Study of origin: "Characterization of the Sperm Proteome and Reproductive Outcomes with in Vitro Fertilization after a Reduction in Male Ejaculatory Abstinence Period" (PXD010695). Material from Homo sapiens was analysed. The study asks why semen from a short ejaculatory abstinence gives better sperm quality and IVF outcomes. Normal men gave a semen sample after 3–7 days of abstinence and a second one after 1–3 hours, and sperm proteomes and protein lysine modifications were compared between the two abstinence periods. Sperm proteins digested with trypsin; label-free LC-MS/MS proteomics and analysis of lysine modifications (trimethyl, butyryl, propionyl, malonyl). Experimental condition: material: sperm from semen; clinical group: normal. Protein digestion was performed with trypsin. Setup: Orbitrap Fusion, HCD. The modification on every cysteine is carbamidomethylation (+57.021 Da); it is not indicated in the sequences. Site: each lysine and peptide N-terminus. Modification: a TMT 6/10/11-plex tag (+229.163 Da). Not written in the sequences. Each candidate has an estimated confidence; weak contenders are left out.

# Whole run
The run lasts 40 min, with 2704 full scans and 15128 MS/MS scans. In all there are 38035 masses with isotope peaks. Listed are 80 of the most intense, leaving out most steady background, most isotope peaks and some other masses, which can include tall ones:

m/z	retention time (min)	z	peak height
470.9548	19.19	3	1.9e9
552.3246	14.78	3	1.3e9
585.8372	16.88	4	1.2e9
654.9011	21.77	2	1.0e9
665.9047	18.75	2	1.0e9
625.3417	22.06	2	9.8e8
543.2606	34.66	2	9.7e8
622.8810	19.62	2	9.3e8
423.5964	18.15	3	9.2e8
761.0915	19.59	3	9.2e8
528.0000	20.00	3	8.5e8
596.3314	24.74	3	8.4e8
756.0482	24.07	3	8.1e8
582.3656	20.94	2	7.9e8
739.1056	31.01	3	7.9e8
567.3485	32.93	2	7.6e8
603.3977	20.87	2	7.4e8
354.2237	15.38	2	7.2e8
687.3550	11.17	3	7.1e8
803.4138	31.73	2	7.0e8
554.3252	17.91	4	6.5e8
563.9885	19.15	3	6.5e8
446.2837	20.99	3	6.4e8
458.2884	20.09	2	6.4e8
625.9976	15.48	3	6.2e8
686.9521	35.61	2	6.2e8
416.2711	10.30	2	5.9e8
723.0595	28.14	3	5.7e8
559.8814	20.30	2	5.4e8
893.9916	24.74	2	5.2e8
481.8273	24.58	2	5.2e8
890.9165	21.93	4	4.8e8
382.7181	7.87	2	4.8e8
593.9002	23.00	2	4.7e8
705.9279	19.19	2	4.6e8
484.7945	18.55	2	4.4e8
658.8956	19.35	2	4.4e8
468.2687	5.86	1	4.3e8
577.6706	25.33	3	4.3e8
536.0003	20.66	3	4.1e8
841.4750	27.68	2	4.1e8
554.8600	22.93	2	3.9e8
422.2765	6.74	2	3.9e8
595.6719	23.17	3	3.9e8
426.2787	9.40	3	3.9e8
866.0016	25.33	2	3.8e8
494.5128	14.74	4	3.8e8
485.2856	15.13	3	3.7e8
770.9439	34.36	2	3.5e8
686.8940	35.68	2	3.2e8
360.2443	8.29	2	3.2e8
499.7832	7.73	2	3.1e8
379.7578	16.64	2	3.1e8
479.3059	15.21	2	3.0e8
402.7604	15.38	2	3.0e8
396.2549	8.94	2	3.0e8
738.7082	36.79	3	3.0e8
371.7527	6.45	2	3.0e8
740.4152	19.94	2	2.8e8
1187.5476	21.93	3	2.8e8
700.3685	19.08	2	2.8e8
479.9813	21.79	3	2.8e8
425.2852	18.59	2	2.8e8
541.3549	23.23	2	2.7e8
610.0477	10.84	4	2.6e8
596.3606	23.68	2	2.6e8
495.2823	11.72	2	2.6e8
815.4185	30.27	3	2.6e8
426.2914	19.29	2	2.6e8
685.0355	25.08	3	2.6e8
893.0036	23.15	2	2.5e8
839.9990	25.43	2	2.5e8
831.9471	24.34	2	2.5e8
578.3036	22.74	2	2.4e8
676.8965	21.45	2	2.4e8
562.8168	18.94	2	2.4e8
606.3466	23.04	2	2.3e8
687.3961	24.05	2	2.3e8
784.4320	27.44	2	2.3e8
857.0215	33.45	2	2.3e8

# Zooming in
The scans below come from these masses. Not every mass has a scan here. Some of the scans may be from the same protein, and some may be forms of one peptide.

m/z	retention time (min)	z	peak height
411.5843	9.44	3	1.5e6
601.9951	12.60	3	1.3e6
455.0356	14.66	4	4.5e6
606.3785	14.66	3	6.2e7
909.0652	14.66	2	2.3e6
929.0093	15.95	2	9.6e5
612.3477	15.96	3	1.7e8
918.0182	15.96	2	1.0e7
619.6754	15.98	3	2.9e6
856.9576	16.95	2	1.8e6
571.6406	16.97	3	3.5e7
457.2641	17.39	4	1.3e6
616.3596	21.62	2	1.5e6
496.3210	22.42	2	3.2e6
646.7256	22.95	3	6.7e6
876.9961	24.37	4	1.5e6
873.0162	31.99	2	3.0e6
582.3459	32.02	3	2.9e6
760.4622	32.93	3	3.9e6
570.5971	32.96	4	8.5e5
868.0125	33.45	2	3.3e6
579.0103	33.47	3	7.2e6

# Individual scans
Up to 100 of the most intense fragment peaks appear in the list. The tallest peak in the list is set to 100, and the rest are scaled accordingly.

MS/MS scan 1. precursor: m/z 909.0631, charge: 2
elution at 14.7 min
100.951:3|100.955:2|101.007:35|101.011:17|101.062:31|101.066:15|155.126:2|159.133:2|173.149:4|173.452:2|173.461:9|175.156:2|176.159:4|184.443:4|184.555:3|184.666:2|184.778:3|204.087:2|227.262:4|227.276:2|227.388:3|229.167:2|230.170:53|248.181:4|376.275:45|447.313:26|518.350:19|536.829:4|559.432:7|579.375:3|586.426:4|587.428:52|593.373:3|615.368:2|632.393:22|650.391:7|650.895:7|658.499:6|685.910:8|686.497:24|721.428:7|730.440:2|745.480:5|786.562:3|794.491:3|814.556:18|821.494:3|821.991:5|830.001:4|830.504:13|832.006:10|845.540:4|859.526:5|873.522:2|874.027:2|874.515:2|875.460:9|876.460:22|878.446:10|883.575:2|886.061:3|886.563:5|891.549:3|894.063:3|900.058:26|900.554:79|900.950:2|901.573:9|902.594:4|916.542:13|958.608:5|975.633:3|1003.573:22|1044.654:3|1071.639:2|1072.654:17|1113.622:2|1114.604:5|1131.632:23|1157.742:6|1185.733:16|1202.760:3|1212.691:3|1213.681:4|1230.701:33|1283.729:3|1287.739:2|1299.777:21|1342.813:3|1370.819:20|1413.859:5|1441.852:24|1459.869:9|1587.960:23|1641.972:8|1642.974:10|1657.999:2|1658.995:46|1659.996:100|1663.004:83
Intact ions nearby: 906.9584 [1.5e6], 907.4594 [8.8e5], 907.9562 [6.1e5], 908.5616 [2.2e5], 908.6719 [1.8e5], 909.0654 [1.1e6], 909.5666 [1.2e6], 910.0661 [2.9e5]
First choice: KVQSGNINAAK
Confidence in the match: firm
Other possibilities: none found
Source protein: T-complex protein 1 subunit gamma (CCT3, P49368)
Fragment ions: tag ion (230.170), y1 (376.275), y2 (447.313), y3 (518.350), b6(2+) (536.829), a1 (559.432), b1 (587.428), b7(2+) (593.373), y4-NH3 (615.368), y4 (632.393), b8(2+) (650.391), b8(2+) M+1 (650.895), a2 (658.499), b9(2+) (685.910), b2 (686.497), b10(2+) (721.428), y5 (745.480), a3 (786.562), b3 (814.556), y6 (859.526), b4-H2O (883.575), parent-H2O(2+) (900.058), parent-NH3(2+) (900.554), y7 (916.542), b5 (958.608), y8 (1003.573), a6 (1044.654), b6 (1072.654), y9-H2O (1113.622), y9-NH3 (1114.604), y9 (1131.632), a7 (1157.742), b7 (1185.733), y10-H2O (1212.691), y10-NH3 (1213.681), y10 (1230.701), b8 (1299.777), a9 (1342.813), b9 (1370.819), a10 (1413.859), b10 (1441.852)

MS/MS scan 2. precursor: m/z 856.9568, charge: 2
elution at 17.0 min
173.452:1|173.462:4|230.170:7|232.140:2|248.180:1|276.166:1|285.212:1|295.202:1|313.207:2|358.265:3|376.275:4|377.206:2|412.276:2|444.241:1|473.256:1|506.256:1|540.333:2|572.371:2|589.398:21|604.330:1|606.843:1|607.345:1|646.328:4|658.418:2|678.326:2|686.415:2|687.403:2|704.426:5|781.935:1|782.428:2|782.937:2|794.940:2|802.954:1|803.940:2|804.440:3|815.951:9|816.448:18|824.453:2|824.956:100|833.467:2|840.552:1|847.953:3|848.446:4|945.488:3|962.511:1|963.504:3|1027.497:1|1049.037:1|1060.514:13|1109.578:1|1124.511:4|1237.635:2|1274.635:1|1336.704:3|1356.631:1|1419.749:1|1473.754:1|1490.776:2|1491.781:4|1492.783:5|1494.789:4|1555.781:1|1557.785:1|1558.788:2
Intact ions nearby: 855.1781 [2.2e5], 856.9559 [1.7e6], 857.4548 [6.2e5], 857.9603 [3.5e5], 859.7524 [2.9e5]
First choice: M(ox)VQFEEN(deam)GRK
Confidence in the match: firm
Other possibilities: none found
Source protein: T-complex protein 1 subunit gamma (CCT3, P49368)
Fragment ions: tag ion (230.170), y1-H2O (358.265), y1 (376.275), b1 (377.206), b2-CH4SO (412.276), b3-CH4SO (540.333), y3-NH3 (572.371), y3 (589.398), b3 (604.330), y4-H2O (686.415), y4-NH3 (687.403), y4 (704.426), y5-NH3 (816.448), parent-CH4SO(2+) (824.956), y5 (833.467), parent-H2O(2+) (847.953), parent-NH3(2+) (848.446), y6-NH3 (945.488), y6 (962.511), b7-CH4SO (1060.514), y7 (1109.578), b7 (1124.511), y8 (1237.635), y9 (1336.704)

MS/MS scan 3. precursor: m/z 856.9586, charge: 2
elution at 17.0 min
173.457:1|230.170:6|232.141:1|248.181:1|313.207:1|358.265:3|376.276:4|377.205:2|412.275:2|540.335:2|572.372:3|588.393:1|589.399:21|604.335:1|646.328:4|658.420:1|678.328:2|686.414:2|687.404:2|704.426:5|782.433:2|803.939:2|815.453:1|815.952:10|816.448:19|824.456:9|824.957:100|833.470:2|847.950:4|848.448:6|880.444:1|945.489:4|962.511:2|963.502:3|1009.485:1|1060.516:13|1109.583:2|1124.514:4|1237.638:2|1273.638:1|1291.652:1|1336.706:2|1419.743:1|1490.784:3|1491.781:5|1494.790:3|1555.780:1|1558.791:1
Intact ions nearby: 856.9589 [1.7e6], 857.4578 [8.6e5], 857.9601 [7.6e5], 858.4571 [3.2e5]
The same precursor as scan 2 and at about the same time. The peaks in common include that scan's y1, y3, y4, y5, y6, y7, y8 and y9.
First choice: M(ox)VQFEEN(deam)GRK
Confidence in the match: firm
Other possibilities: none found
Source protein: T-complex protein 1 subunit gamma (CCT3, P49368)
Fragment ions: tag ion (230.170), y1-H2O (358.265), y1 (376.276), b1 (377.205), b2-CH4SO (412.275), b3-CH4SO (540.335), y3-NH3 (572.372), y3 (589.399), b3 (604.335), y4-H2O (686.414), y4-NH3 (687.404), y4 (704.426), y5-H2O (815.453), y5-NH3 (816.448), parent-CH4SO(2+) (824.957), y5 (833.470), parent-H2O(2+) (847.950), parent-NH3(2+) (848.448), b5 (880.444), y6-NH3 (945.489), y6 (962.511), b6 (1009.485), b7-CH4SO (1060.516), y7 (1109.583), b7 (1124.514), y8 (1237.638), b9-CH4SO (1273.638), y9 (1336.706)

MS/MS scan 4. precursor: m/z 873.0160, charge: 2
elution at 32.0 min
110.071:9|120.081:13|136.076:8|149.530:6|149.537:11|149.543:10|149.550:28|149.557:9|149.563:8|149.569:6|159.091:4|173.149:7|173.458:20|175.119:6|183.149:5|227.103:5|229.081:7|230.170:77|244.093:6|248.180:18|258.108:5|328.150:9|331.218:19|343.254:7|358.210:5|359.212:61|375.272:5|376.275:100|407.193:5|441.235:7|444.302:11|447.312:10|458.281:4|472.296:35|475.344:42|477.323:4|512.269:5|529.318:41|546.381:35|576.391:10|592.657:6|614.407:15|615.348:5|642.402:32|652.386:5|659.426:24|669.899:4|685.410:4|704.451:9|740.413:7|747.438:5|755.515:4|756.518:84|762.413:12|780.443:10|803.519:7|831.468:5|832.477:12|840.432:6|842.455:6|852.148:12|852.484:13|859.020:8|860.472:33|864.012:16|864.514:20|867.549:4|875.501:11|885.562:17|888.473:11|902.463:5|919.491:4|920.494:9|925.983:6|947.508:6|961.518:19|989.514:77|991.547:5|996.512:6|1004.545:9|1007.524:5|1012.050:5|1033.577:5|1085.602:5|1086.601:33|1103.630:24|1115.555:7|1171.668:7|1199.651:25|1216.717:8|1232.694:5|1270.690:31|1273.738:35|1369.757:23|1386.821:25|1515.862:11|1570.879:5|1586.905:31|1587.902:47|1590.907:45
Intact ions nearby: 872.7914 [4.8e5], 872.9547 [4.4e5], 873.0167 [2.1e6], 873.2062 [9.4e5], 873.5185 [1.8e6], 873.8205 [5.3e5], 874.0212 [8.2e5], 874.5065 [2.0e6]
First choice: ELGIW(diox)EPLAVK
Confidence in the match: good
Other possibilities: none found
Source protein: T-complex protein 1 subunit gamma (CCT3, P49368)
Fragment ions: imm W (159.091), int. EP (227.103), tag ion (230.170), a1 (331.218), b1 (359.212), y1 (376.275), a2 (444.302), b2 (472.296), y2 (475.344), b3 (529.318), y3 (546.381), a4 (614.407), b4 (642.402), y5 (756.518), a5 (832.477), b5-H2O (842.455), b5 (860.472), parent-H2O(2+) (864.012), parent-H2O(2+) M+1 (864.514), y6-H2O (867.549), y6 (885.562), a6 (961.518), b6 (989.514), y7-NH3 (1086.601), y7 (1103.630), b8 (1199.651), y8 (1216.717), b9 (1270.690), y9 (1273.738), b10 (1369.757), y10 (1386.821)

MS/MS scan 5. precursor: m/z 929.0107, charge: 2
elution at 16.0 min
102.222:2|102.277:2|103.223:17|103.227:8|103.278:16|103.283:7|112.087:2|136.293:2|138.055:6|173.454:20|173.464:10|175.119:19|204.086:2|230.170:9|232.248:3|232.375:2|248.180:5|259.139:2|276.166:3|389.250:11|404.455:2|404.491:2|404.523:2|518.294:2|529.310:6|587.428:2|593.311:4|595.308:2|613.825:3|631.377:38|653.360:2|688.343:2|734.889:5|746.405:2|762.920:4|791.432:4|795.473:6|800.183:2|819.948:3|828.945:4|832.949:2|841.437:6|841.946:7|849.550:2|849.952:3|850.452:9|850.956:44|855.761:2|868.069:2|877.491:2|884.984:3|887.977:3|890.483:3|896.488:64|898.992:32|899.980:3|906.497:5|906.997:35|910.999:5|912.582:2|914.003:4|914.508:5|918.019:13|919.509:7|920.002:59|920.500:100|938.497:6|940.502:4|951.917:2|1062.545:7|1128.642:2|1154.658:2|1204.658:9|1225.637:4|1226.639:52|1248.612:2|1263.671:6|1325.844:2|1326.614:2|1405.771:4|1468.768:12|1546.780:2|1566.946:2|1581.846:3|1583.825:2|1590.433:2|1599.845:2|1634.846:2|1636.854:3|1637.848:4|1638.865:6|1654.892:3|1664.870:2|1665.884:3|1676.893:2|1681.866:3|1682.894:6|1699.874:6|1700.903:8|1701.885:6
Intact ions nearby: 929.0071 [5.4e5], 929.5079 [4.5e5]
First choice: KGESQTDIEITR with a sodium ion in place of a proton (+21.982 Da); the site is not settled
Confidence in the match: good
Other possibilities: none found
Source protein: T-complex protein 1 subunit gamma (CCT3, P49368)
Fragment ions: imm R-NH3 (112.087), y1 (175.119), tag ion (230.170), y2-NH3 (259.139), y2 (276.166), y3 (389.250), y4 (518.294), b1 (587.428), b7(2+) (613.825), y5 (631.377), b9(2+) (734.889), y6 (746.405), b10(2+) (791.432), b3 (795.473), b11-H2O(2+) (832.949), b11(2+) (841.946), parent-H2O(2+) (920.002), parent-NH3(2+) (920.500), y9 (1062.545), b7 (1226.639), b9 (1468.768), b10 (1581.846), a11 (1654.892), b11-H2O (1664.870), b11-NH3 (1665.884), b11 (1682.894)

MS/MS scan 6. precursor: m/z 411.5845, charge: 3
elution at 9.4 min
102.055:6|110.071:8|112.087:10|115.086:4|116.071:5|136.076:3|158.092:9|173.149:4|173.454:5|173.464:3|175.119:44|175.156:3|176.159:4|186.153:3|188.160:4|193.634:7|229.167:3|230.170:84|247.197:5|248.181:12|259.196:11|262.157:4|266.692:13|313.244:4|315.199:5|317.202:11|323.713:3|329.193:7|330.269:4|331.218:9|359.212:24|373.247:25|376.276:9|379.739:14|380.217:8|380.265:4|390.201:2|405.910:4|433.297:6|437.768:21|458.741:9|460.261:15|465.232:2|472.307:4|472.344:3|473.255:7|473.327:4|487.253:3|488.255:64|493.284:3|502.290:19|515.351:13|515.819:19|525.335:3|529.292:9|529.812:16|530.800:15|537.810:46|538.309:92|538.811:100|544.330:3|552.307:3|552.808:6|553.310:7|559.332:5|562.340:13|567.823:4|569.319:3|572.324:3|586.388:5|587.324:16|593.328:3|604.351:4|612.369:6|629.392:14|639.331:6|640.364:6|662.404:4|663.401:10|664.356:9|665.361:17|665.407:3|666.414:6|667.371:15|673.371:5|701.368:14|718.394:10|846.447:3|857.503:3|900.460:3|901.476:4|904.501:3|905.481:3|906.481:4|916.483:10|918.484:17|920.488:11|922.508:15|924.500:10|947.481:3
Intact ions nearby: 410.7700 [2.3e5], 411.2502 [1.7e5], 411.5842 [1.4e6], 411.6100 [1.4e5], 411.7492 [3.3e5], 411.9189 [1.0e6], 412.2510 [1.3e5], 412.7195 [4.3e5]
First choice: no reliable match

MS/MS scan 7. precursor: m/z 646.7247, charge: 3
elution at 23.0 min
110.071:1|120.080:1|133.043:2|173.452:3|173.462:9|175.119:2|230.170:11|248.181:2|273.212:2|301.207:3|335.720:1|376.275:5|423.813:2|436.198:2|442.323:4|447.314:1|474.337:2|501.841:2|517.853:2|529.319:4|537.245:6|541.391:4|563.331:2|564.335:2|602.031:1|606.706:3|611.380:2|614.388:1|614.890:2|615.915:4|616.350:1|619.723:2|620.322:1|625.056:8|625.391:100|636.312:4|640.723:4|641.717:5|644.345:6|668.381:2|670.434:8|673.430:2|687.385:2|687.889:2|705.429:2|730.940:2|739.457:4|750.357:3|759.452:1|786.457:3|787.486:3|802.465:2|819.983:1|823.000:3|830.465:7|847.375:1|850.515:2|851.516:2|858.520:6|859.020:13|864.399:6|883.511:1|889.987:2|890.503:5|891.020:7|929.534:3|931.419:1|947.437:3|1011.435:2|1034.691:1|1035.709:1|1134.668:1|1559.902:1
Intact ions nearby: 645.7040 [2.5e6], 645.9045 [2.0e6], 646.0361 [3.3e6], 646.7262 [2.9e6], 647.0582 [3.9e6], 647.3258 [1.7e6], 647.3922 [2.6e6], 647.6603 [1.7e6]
First choice: ALDDM(ox)ISTLKK
Confidence in the match: good
Other possibilities: none found
Source protein: T-complex protein 1 subunit gamma (CCT3, P49368)
Fragment ions: tag ion (230.170), a1 (273.212), b1 (301.207), y1 (376.275), y3(2+) (423.813), y4(2+) (474.337), y5(2+) (517.853), b3 (529.319), a4 (616.350), parent-CH4SO(3+) (625.391), parent-H2O(3+) (640.723), b4 (644.345), y8-CH4SO(2+) (673.430), y8(2+) (705.429), y5 (1034.691)
Probable co-eluting peptide: LVVECVM(ox)NNVTCTR [z=3] - y1 (175.119), y3 (436.198), b2 (442.323), y4 (537.245), b3 (541.391), y5 (636.312), b4 (670.434), y6 (750.357), b5 (830.465), y7 (864.399), b6 (929.534), y8 (1011.435)

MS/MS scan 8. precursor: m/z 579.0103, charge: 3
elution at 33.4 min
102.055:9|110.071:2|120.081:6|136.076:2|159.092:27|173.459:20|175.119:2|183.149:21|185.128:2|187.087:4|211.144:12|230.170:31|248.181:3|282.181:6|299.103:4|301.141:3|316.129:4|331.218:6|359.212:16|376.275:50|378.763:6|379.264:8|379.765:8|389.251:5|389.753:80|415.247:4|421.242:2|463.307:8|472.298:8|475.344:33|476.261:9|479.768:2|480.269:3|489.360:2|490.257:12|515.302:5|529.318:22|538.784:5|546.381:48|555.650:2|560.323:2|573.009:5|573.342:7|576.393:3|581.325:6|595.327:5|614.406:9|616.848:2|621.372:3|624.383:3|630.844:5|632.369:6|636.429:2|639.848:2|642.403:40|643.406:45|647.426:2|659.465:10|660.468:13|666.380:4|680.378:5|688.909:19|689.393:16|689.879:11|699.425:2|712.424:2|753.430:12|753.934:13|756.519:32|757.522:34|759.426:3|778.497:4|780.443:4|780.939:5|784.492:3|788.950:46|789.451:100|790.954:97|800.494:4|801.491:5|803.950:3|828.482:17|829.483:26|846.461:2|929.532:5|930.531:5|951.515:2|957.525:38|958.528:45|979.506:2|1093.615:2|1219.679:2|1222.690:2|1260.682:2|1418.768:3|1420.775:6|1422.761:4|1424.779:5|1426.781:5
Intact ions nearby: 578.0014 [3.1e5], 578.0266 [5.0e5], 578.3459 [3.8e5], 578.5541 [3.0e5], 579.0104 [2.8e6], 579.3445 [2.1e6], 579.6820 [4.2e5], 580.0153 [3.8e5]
Against scan 4, the neutral mass is about 10.01 Da lighter. Recurring here: that scan's b1, b2, b3, b4, y1, y2, y3 and y5. Shifted by that mass: scan 4's b6 to 979.506, b9 to 1260.682, y7 to 1093.615.
First choice: ELGIWEPLAVK plus a sodium ion in place of a proton (+21.982 Da), site not determined
Confidence in the match: good
Other possibilities: none found
Source protein: T-complex protein 1 subunit gamma (CCT3, P49368)
Fragment ions: imm E (102.055), imm W (159.092), tag ion (230.170), int. PLA (282.181), a1 (331.218), b1 (359.212), y1 (376.275), y5(2+) (378.763), b2 (472.298), y2 (475.344), b3 (529.318), y3 (546.381), parent-H2O(3+) (573.009), parent-H2O(3+) M+1 (573.342), a4 (614.406), y9(2+) (632.369), b4 (642.403), y4 (659.465), y10(2+) (688.909), y5 (756.519), b5 (828.482), a6 (951.515), b6 (979.506), y7 (1093.615), b9 (1260.682)

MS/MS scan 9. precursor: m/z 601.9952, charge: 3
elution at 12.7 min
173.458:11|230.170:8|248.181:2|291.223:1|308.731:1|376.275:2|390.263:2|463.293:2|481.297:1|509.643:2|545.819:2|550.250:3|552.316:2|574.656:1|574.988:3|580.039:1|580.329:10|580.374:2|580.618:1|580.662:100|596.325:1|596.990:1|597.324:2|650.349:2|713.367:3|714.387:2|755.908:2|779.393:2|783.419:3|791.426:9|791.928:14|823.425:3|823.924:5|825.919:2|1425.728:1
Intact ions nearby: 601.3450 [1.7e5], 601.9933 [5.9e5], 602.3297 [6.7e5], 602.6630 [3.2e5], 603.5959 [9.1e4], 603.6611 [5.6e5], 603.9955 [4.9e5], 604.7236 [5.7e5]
First choice: M(ox)KYQECNK
Confidence in the match: good
Other possibilities: none found
Source protein: Serine/threonine-protein phosphatase 5 (PPP5C, P53041)
Fragment ions: tag ion (230.170), y1 (376.275), parent-CH4SO(3+) (580.662), parent-NH3(3+) (596.325), y3 (650.349), y7(2+) (714.387), y4 (779.393)

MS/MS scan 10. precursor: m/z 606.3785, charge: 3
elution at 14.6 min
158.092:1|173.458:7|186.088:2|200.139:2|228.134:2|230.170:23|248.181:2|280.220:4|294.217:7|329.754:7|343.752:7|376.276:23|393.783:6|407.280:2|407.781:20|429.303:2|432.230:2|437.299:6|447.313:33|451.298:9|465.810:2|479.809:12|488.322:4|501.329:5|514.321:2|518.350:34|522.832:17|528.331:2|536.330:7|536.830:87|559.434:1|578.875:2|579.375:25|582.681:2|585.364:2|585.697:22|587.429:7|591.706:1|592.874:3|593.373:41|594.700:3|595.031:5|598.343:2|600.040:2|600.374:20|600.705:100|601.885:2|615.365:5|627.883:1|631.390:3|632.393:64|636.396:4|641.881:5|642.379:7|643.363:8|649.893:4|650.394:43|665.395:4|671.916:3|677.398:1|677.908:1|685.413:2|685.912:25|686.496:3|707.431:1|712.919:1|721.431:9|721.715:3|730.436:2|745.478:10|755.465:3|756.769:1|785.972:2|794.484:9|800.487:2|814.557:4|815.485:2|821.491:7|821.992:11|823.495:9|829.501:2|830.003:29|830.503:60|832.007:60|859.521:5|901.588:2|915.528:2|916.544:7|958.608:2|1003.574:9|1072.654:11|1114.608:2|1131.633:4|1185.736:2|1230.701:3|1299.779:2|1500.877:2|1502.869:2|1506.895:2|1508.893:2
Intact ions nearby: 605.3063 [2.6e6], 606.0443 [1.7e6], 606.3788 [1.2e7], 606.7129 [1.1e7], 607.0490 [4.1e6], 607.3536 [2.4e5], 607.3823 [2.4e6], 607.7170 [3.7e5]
The same neutral mass as scan 1, at another charge and at about the same time. Recurring here: scan 1's y3, y4, y5, y6, y7, y8, y9 and y10.
First choice: KVQSGNINAAK
Confidence in the match: firm
Other possibilities: none found
Source protein: T-complex protein 1 subunit gamma (CCT3, P49368)
Fragment ions: int. NA-CO (158.092), int. NA (186.088), int. VQ-CO (200.139), int. VQ (228.134), tag ion (230.170), b1(2+) (294.217), b2(2+) (343.752), y1 (376.276), b3(2+) (407.781), y2-H2O (429.303), y2 (447.313), b4(2+) (451.298), b5(2+) (479.809), y3-NH3 (501.329), y3 (518.350), b6(2+) (536.830), a1 (559.434), b1 (587.429), b7(2+) (593.373), parent-H2O(3+) (600.374), parent-NH3(3+) (600.705), y4-NH3 (615.365), y4 (632.393), b8-NH3(2+) (641.881), b8-NH3(2+) M+1 (642.379), b8(2+) (650.394), b9-NH3(2+) (677.398), b9(2+) (685.912), b2 (686.496), b10-NH3(2+) (712.919), b10(2+) (721.431), y5 (745.478), b3 (814.557), y6 (859.521), b4 (901.588), y7 (916.544), b5 (958.608), y8 (1003.574), b6 (1072.654), y9-NH3 (1114.608), y9 (1131.633), b7 (1185.736), y10 (1230.701), b8 (1299.779)

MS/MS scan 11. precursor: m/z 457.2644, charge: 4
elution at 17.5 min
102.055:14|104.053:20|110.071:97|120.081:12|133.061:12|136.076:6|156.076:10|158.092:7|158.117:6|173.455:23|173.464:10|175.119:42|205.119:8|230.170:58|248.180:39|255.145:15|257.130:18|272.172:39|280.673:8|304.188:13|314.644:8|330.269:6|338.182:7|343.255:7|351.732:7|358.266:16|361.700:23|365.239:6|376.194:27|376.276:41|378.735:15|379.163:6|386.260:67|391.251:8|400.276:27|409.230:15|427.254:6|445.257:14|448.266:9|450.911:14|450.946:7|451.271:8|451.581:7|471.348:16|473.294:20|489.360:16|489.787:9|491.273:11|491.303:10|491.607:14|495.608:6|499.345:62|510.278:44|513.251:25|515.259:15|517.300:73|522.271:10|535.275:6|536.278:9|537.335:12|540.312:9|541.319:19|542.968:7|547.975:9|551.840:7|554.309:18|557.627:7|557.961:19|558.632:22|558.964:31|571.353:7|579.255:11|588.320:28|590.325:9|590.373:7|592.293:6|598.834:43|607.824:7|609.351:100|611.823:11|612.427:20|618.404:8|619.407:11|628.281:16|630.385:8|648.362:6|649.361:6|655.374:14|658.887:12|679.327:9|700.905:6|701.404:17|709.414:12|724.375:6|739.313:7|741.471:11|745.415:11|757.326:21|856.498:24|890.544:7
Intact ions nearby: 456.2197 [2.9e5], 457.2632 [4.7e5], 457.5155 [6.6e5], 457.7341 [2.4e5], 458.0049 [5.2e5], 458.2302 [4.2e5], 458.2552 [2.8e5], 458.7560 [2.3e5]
First choice: GVMIN(deam)KDVTHPR
Confidence in the match: firm
Other possibilities: none found
Source protein: T-complex protein 1 subunit gamma (CCT3, P49368)
Fragment ions: imm M (104.053), imm H (110.071), y1-NH3 (158.092), y1 (175.119), y3(2+) (205.119), tag ion (230.170), y2-NH3 (255.145), y2 (272.172), int. VTH (338.182), a2 (358.266), b2 (386.260), y3 (409.230), y4 (510.278), b3 (517.300), y7(2+) (541.319), b6(2+) (551.840), int. N(deam)KD (588.320), y8-NH3(2+) (590.325), y8(2+) (598.834), y5 (609.351), b4 (630.385), y9(2+) (655.374), b8(2+) (658.887), int. IN(deam)KD (701.404), b9(2+) (709.414), y6 (724.375), b5 (745.415)

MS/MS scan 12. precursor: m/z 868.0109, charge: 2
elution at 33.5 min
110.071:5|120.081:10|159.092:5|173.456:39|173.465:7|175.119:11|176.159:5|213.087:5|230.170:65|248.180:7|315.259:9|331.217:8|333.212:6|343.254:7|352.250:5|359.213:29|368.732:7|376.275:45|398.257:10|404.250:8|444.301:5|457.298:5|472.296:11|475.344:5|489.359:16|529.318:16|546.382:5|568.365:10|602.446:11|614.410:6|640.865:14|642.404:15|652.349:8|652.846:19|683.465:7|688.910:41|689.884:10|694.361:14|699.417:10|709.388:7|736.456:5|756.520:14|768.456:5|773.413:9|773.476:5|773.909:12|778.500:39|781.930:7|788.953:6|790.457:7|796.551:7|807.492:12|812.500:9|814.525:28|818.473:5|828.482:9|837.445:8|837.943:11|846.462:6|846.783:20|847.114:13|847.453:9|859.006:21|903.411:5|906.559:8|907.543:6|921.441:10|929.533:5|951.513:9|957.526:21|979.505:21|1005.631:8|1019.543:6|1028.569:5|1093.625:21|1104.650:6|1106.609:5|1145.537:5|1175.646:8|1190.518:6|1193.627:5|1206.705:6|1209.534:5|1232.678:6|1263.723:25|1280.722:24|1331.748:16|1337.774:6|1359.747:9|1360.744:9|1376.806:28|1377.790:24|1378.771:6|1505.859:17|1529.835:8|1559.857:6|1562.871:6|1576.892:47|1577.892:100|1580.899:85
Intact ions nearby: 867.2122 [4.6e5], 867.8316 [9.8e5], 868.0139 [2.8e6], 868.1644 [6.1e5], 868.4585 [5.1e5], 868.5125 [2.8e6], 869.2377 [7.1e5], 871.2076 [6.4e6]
Same neutral mass as scan 8, in a different charge state and at about the same time. The peaks in common include scan 8's b5, b6, y1, y2, y3, y5, y7 and y10(2+).
First choice: ELGIWEPLAVK + a sodium ion in place of a proton (+21.982 Da) (site open)
Confidence in the match: good
Other possibilities: none found
Source protein: T-complex protein 1 subunit gamma (CCT3, P49368)
Fragment ions: imm W (159.092), tag ion (230.170), a1 (331.217), b1 (359.213), y1 (376.275), a2 (444.301), b2 (472.296), y2 (475.344), b3 (529.318), y3 (546.382), a4 (614.410), b4 (642.404), y10(2+) (688.910), y5 (756.520), b5 (828.482), parent-H2O(2+) (859.006), y6 (907.543), a6 (951.513), b6 (979.505), y7 (1093.625), y8 (1206.705), y9 (1263.723), a10 (1331.748), b10 (1359.747), b10 M+1 (1360.744), y10 (1376.806)

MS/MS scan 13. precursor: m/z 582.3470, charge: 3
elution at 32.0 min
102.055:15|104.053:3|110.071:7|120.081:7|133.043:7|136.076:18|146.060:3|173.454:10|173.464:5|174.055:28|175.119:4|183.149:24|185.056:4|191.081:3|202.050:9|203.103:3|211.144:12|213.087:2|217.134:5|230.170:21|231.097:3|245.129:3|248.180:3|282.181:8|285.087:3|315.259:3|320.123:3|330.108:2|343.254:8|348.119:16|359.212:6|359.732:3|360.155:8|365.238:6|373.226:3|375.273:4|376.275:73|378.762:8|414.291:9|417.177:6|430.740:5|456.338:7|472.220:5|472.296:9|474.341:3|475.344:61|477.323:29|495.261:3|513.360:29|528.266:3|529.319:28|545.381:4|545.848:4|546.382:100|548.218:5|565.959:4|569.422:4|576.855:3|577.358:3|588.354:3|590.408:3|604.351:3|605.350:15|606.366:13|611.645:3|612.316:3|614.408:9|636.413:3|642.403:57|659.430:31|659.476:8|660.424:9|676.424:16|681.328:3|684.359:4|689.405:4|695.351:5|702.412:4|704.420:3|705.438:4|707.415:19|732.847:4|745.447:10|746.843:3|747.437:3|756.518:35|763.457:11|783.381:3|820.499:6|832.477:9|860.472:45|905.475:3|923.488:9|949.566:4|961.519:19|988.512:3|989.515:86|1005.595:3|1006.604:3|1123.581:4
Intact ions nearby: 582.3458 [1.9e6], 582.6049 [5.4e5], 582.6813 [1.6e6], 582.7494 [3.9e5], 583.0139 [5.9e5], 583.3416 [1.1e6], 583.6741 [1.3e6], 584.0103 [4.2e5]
Same neutral mass as scan 4, in a different charge state and at about the same time. Recurring here: scan 4's b3, b4, b5, b6, y1, y2, y3 and y5.
First choice: ELGIW(diox)EPLAVK
Confidence in the match: good
Other possibilities: none found
Source protein: T-complex protein 1 subunit gamma (CCT3, P49368)
Fragment ions: imm E (102.055), int. PL-CO (183.149), int. PL (211.144), tag ion (230.170), int. PLA (282.181), int. W(diox)E-CO (320.123), int. W(diox)E-H2O (330.108), int. W(diox)E (348.119), b1 (359.212), y1 (376.275), y5(2+) (378.762), b2 (472.296), y2 (475.344), b3 (529.319), y3 (546.382), a4 (614.408), b4 (642.403), y5 (756.518), a5 (832.477), b5 (860.472), a6 (961.519), b6 (989.515)

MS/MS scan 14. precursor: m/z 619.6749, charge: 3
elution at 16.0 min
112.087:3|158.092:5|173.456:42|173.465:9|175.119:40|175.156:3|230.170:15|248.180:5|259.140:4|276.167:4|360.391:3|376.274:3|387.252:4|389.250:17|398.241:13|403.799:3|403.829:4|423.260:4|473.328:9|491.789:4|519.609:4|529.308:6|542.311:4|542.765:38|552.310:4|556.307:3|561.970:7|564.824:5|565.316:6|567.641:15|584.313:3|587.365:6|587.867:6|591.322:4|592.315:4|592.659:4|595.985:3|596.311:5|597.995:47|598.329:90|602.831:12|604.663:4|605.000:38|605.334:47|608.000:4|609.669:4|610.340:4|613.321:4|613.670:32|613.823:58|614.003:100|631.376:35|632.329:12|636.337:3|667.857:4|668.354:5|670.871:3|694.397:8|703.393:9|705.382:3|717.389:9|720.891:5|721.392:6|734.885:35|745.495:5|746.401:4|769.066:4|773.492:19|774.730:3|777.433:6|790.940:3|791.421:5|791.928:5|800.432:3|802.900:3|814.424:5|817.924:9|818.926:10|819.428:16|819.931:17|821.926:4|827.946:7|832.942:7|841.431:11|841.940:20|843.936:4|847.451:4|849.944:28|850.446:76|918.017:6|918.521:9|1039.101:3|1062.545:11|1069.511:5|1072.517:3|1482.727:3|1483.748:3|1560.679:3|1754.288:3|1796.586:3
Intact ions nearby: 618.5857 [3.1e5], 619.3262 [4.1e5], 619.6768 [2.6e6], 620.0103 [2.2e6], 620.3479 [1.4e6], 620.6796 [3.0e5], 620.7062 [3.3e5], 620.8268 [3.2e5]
Same neutral mass as scan 5, in a different charge state and at about the same time. Recurring here: that scan's b9(2+), b10(2+), y1, y2, y3, y5, y6 and y9.
First choice: KGESQTDIEITR and a sodium ion in place of a proton (+21.982 Da), position not fixed by the fragments
Confidence in the match: good
Other possibilities: none found
Source protein: T-complex protein 1 subunit gamma (CCT3, P49368)
Fragment ions: imm R-NH3 (112.087), y1-NH3 (158.092), y1 (175.119), tag ion (230.170), y2-NH3 (259.140), y2 (276.167), y3 (389.250), b3(2+) (398.241), b6(2+) (556.307), parent-H2O(3+) (613.670), b7(2+) (613.823), parent-NH3(3+) (614.003), y5 (631.376), b9(2+) (734.885), y6 (746.401), b10(2+) (791.421), b10(2+) M+1 (791.928), b11-H2O(2+) (832.942), y7 (847.451), y9 (1062.545)

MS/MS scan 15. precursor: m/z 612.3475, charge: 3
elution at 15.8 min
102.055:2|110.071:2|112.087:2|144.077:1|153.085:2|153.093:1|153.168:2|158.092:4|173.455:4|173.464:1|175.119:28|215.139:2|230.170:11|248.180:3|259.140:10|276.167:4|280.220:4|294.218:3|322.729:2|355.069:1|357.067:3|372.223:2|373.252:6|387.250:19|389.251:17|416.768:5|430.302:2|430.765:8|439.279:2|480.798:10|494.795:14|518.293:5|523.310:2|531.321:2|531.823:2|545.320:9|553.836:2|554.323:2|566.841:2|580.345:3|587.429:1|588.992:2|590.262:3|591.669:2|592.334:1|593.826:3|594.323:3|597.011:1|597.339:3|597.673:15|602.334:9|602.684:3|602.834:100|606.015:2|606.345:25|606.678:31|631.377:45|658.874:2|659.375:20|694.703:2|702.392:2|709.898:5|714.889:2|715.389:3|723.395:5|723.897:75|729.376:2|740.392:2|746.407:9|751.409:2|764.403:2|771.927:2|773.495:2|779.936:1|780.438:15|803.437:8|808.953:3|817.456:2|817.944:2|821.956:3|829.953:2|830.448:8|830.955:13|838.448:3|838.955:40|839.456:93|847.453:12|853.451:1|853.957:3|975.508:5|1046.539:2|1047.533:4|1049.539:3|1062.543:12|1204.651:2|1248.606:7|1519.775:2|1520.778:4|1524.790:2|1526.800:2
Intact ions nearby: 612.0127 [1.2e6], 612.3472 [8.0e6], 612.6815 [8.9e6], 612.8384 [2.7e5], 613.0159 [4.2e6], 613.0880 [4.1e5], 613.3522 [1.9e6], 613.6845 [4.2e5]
Compared with scan 14, the neutral mass is about 21.98 Da lighter. The peaks in common include scan 14's y1, y2, y3, y5, y6, y7 and y9. Moved by the same mass, divided by the ion's charge: scan 14's b3(2+) to 387.250, b6(2+) to 545.320, b7(2+) to 602.834, b9(2+) to 723.897, b10(2+) to 780.438.
First choice: KGESQTDIEITR
Confidence in the match: firm
Other possibilities: none found
Source protein: T-complex protein 1 subunit gamma (CCT3, P49368)
Fragment ions: imm E (102.055), imm R-NH3 (112.087), y1-NH3 (158.092), y1 (175.119), int. IT (215.139), tag ion (230.170), y2-NH3 (259.140), y2 (276.167), b1(2+) (294.218), b2(2+) (322.729), y3-NH3 (372.223), b3(2+) (387.250), y3 (389.251), b4(2+) (430.765), b5(2+) (494.795), y4 (518.293), b6(2+) (545.320), b1 (587.429), b7-H2O(2+) (593.826), b7-NH3(2+) (594.323), b7(2+) (602.834), parent-H2O(3+) (606.345), parent-NH3(3+) (606.678), y5 (631.377), b8(2+) (659.375), b9-H2O(2+) (714.889), b9-NH3(2+) (715.389), b9(2+) (723.897), y6-NH3 (729.376), y6 (746.407), b10-NH3(2+) (771.927), b3 (773.495), b10(2+) (780.438), b11-H2O(2+) (821.956), b11(2+) (830.955), y7 (847.453), y8 (975.508), y9 (1062.543), b7 (1204.651), y11 (1248.606)

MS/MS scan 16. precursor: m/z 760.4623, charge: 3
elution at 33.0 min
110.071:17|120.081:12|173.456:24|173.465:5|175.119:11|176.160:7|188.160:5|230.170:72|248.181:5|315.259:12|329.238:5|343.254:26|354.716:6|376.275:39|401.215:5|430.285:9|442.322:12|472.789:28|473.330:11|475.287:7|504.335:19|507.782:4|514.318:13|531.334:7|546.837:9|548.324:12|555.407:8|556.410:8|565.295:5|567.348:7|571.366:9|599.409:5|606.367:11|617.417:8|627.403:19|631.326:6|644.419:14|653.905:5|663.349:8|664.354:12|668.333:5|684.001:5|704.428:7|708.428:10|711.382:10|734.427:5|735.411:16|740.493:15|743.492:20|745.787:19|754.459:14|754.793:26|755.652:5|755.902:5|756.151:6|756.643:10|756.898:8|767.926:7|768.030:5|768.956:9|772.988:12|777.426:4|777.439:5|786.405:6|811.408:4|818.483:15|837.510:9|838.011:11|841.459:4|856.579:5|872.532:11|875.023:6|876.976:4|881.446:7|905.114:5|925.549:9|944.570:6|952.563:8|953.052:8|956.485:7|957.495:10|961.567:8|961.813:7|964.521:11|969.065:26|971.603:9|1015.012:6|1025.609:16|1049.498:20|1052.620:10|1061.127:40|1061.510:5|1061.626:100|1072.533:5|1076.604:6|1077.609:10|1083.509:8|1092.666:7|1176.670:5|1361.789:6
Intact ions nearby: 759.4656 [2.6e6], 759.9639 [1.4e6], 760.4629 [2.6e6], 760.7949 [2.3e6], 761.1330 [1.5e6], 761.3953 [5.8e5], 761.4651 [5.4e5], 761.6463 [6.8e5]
First choice: LSTLVETTLKETEK
Confidence in the match: firm
Other possibilities: none found
Source protein: Serine/threonine-protein phosphatase 5 (PPP5C, P53041)
Fragment ions: tag ion (230.170), a1 (315.259), b1 (343.254), y1 (376.275), b2 (430.285), b3 (531.334), y5(2+) (546.837), y3 (606.367), b4 (644.419), y7(2+) (653.905), y8(2+) (704.428), y4 (735.411), b5 (743.492), parent-H2O(3+) (754.459), parent-NH3(3+) (754.793), y9(2+) (768.956), b10(2+) (772.988), y10(2+) (818.483), b11(2+) (837.510), b11(2+) M+1 (838.011), b6 (872.532), y11(2+) (875.023), y12(2+) (925.549), b13(2+) (952.563), y13(2+) (969.065), y5 (1092.666)

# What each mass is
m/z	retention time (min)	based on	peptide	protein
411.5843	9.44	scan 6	unknown	-
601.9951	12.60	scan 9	M(ox)KYQECNK	PPP5C
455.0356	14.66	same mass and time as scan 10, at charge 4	KVQSGNINAAK	CCT3
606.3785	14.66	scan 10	KVQSGNINAAK	CCT3
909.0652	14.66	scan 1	KVQSGNINAAK	CCT3
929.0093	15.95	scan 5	KGESQTDIEITR with a sodium ion in place of a proton (+21.982 Da); the site is not settled	CCT3
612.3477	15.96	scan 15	KGESQTDIEITR	CCT3
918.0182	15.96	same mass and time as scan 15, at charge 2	KGESQTDIEITR	CCT3
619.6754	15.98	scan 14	KGESQTDIEITR plus a sodium ion in place of a proton (+21.982 Da), site not determined	CCT3
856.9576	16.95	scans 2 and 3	M(ox)VQFEEN(deam)GRK	CCT3
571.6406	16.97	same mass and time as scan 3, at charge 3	M(ox)VQFEEN(deam)GRK	CCT3
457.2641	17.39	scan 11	GVMIN(deam)KDVTHPR	CCT3
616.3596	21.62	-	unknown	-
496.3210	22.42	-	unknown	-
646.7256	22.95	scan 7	ALDDM(ox)ISTLKK	CCT3
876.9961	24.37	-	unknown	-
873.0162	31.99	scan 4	ELGIW(diox)EPLAVK	CCT3
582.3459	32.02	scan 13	ELGIW(diox)EPLAVK	CCT3
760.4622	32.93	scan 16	LSTLVETTLKETEK	PPP5C
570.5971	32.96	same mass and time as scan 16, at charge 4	LSTLVETTLKETEK	PPP5C
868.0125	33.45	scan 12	ELGIWEPLAVK with a sodium ion in place of a proton (+21.982 Da); the site is not settled	CCT3
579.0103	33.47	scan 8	ELGIWEPLAVK, carrying a sodium ion in place of a proton (+21.982 Da) at an undetermined site	CCT3

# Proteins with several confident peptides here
- Scans 1, 2, 3, 4, 5, 7, 8, 10, 11, 12, 13, 14 and 15: 6 peptides of T-complex protein 1 subunit gamma (CCT3, P49368). These scans cover residues 21-31, 129-139, 182-191, 217-228, 249-260 and 492-502 of its 545 residues.
- Scans 9 and 16: 2 peptides of Serine/threonine-protein phosphatase 5 (PPP5C, P53041). These scans cover residues 134-141 and 223-236 of its 499 residues.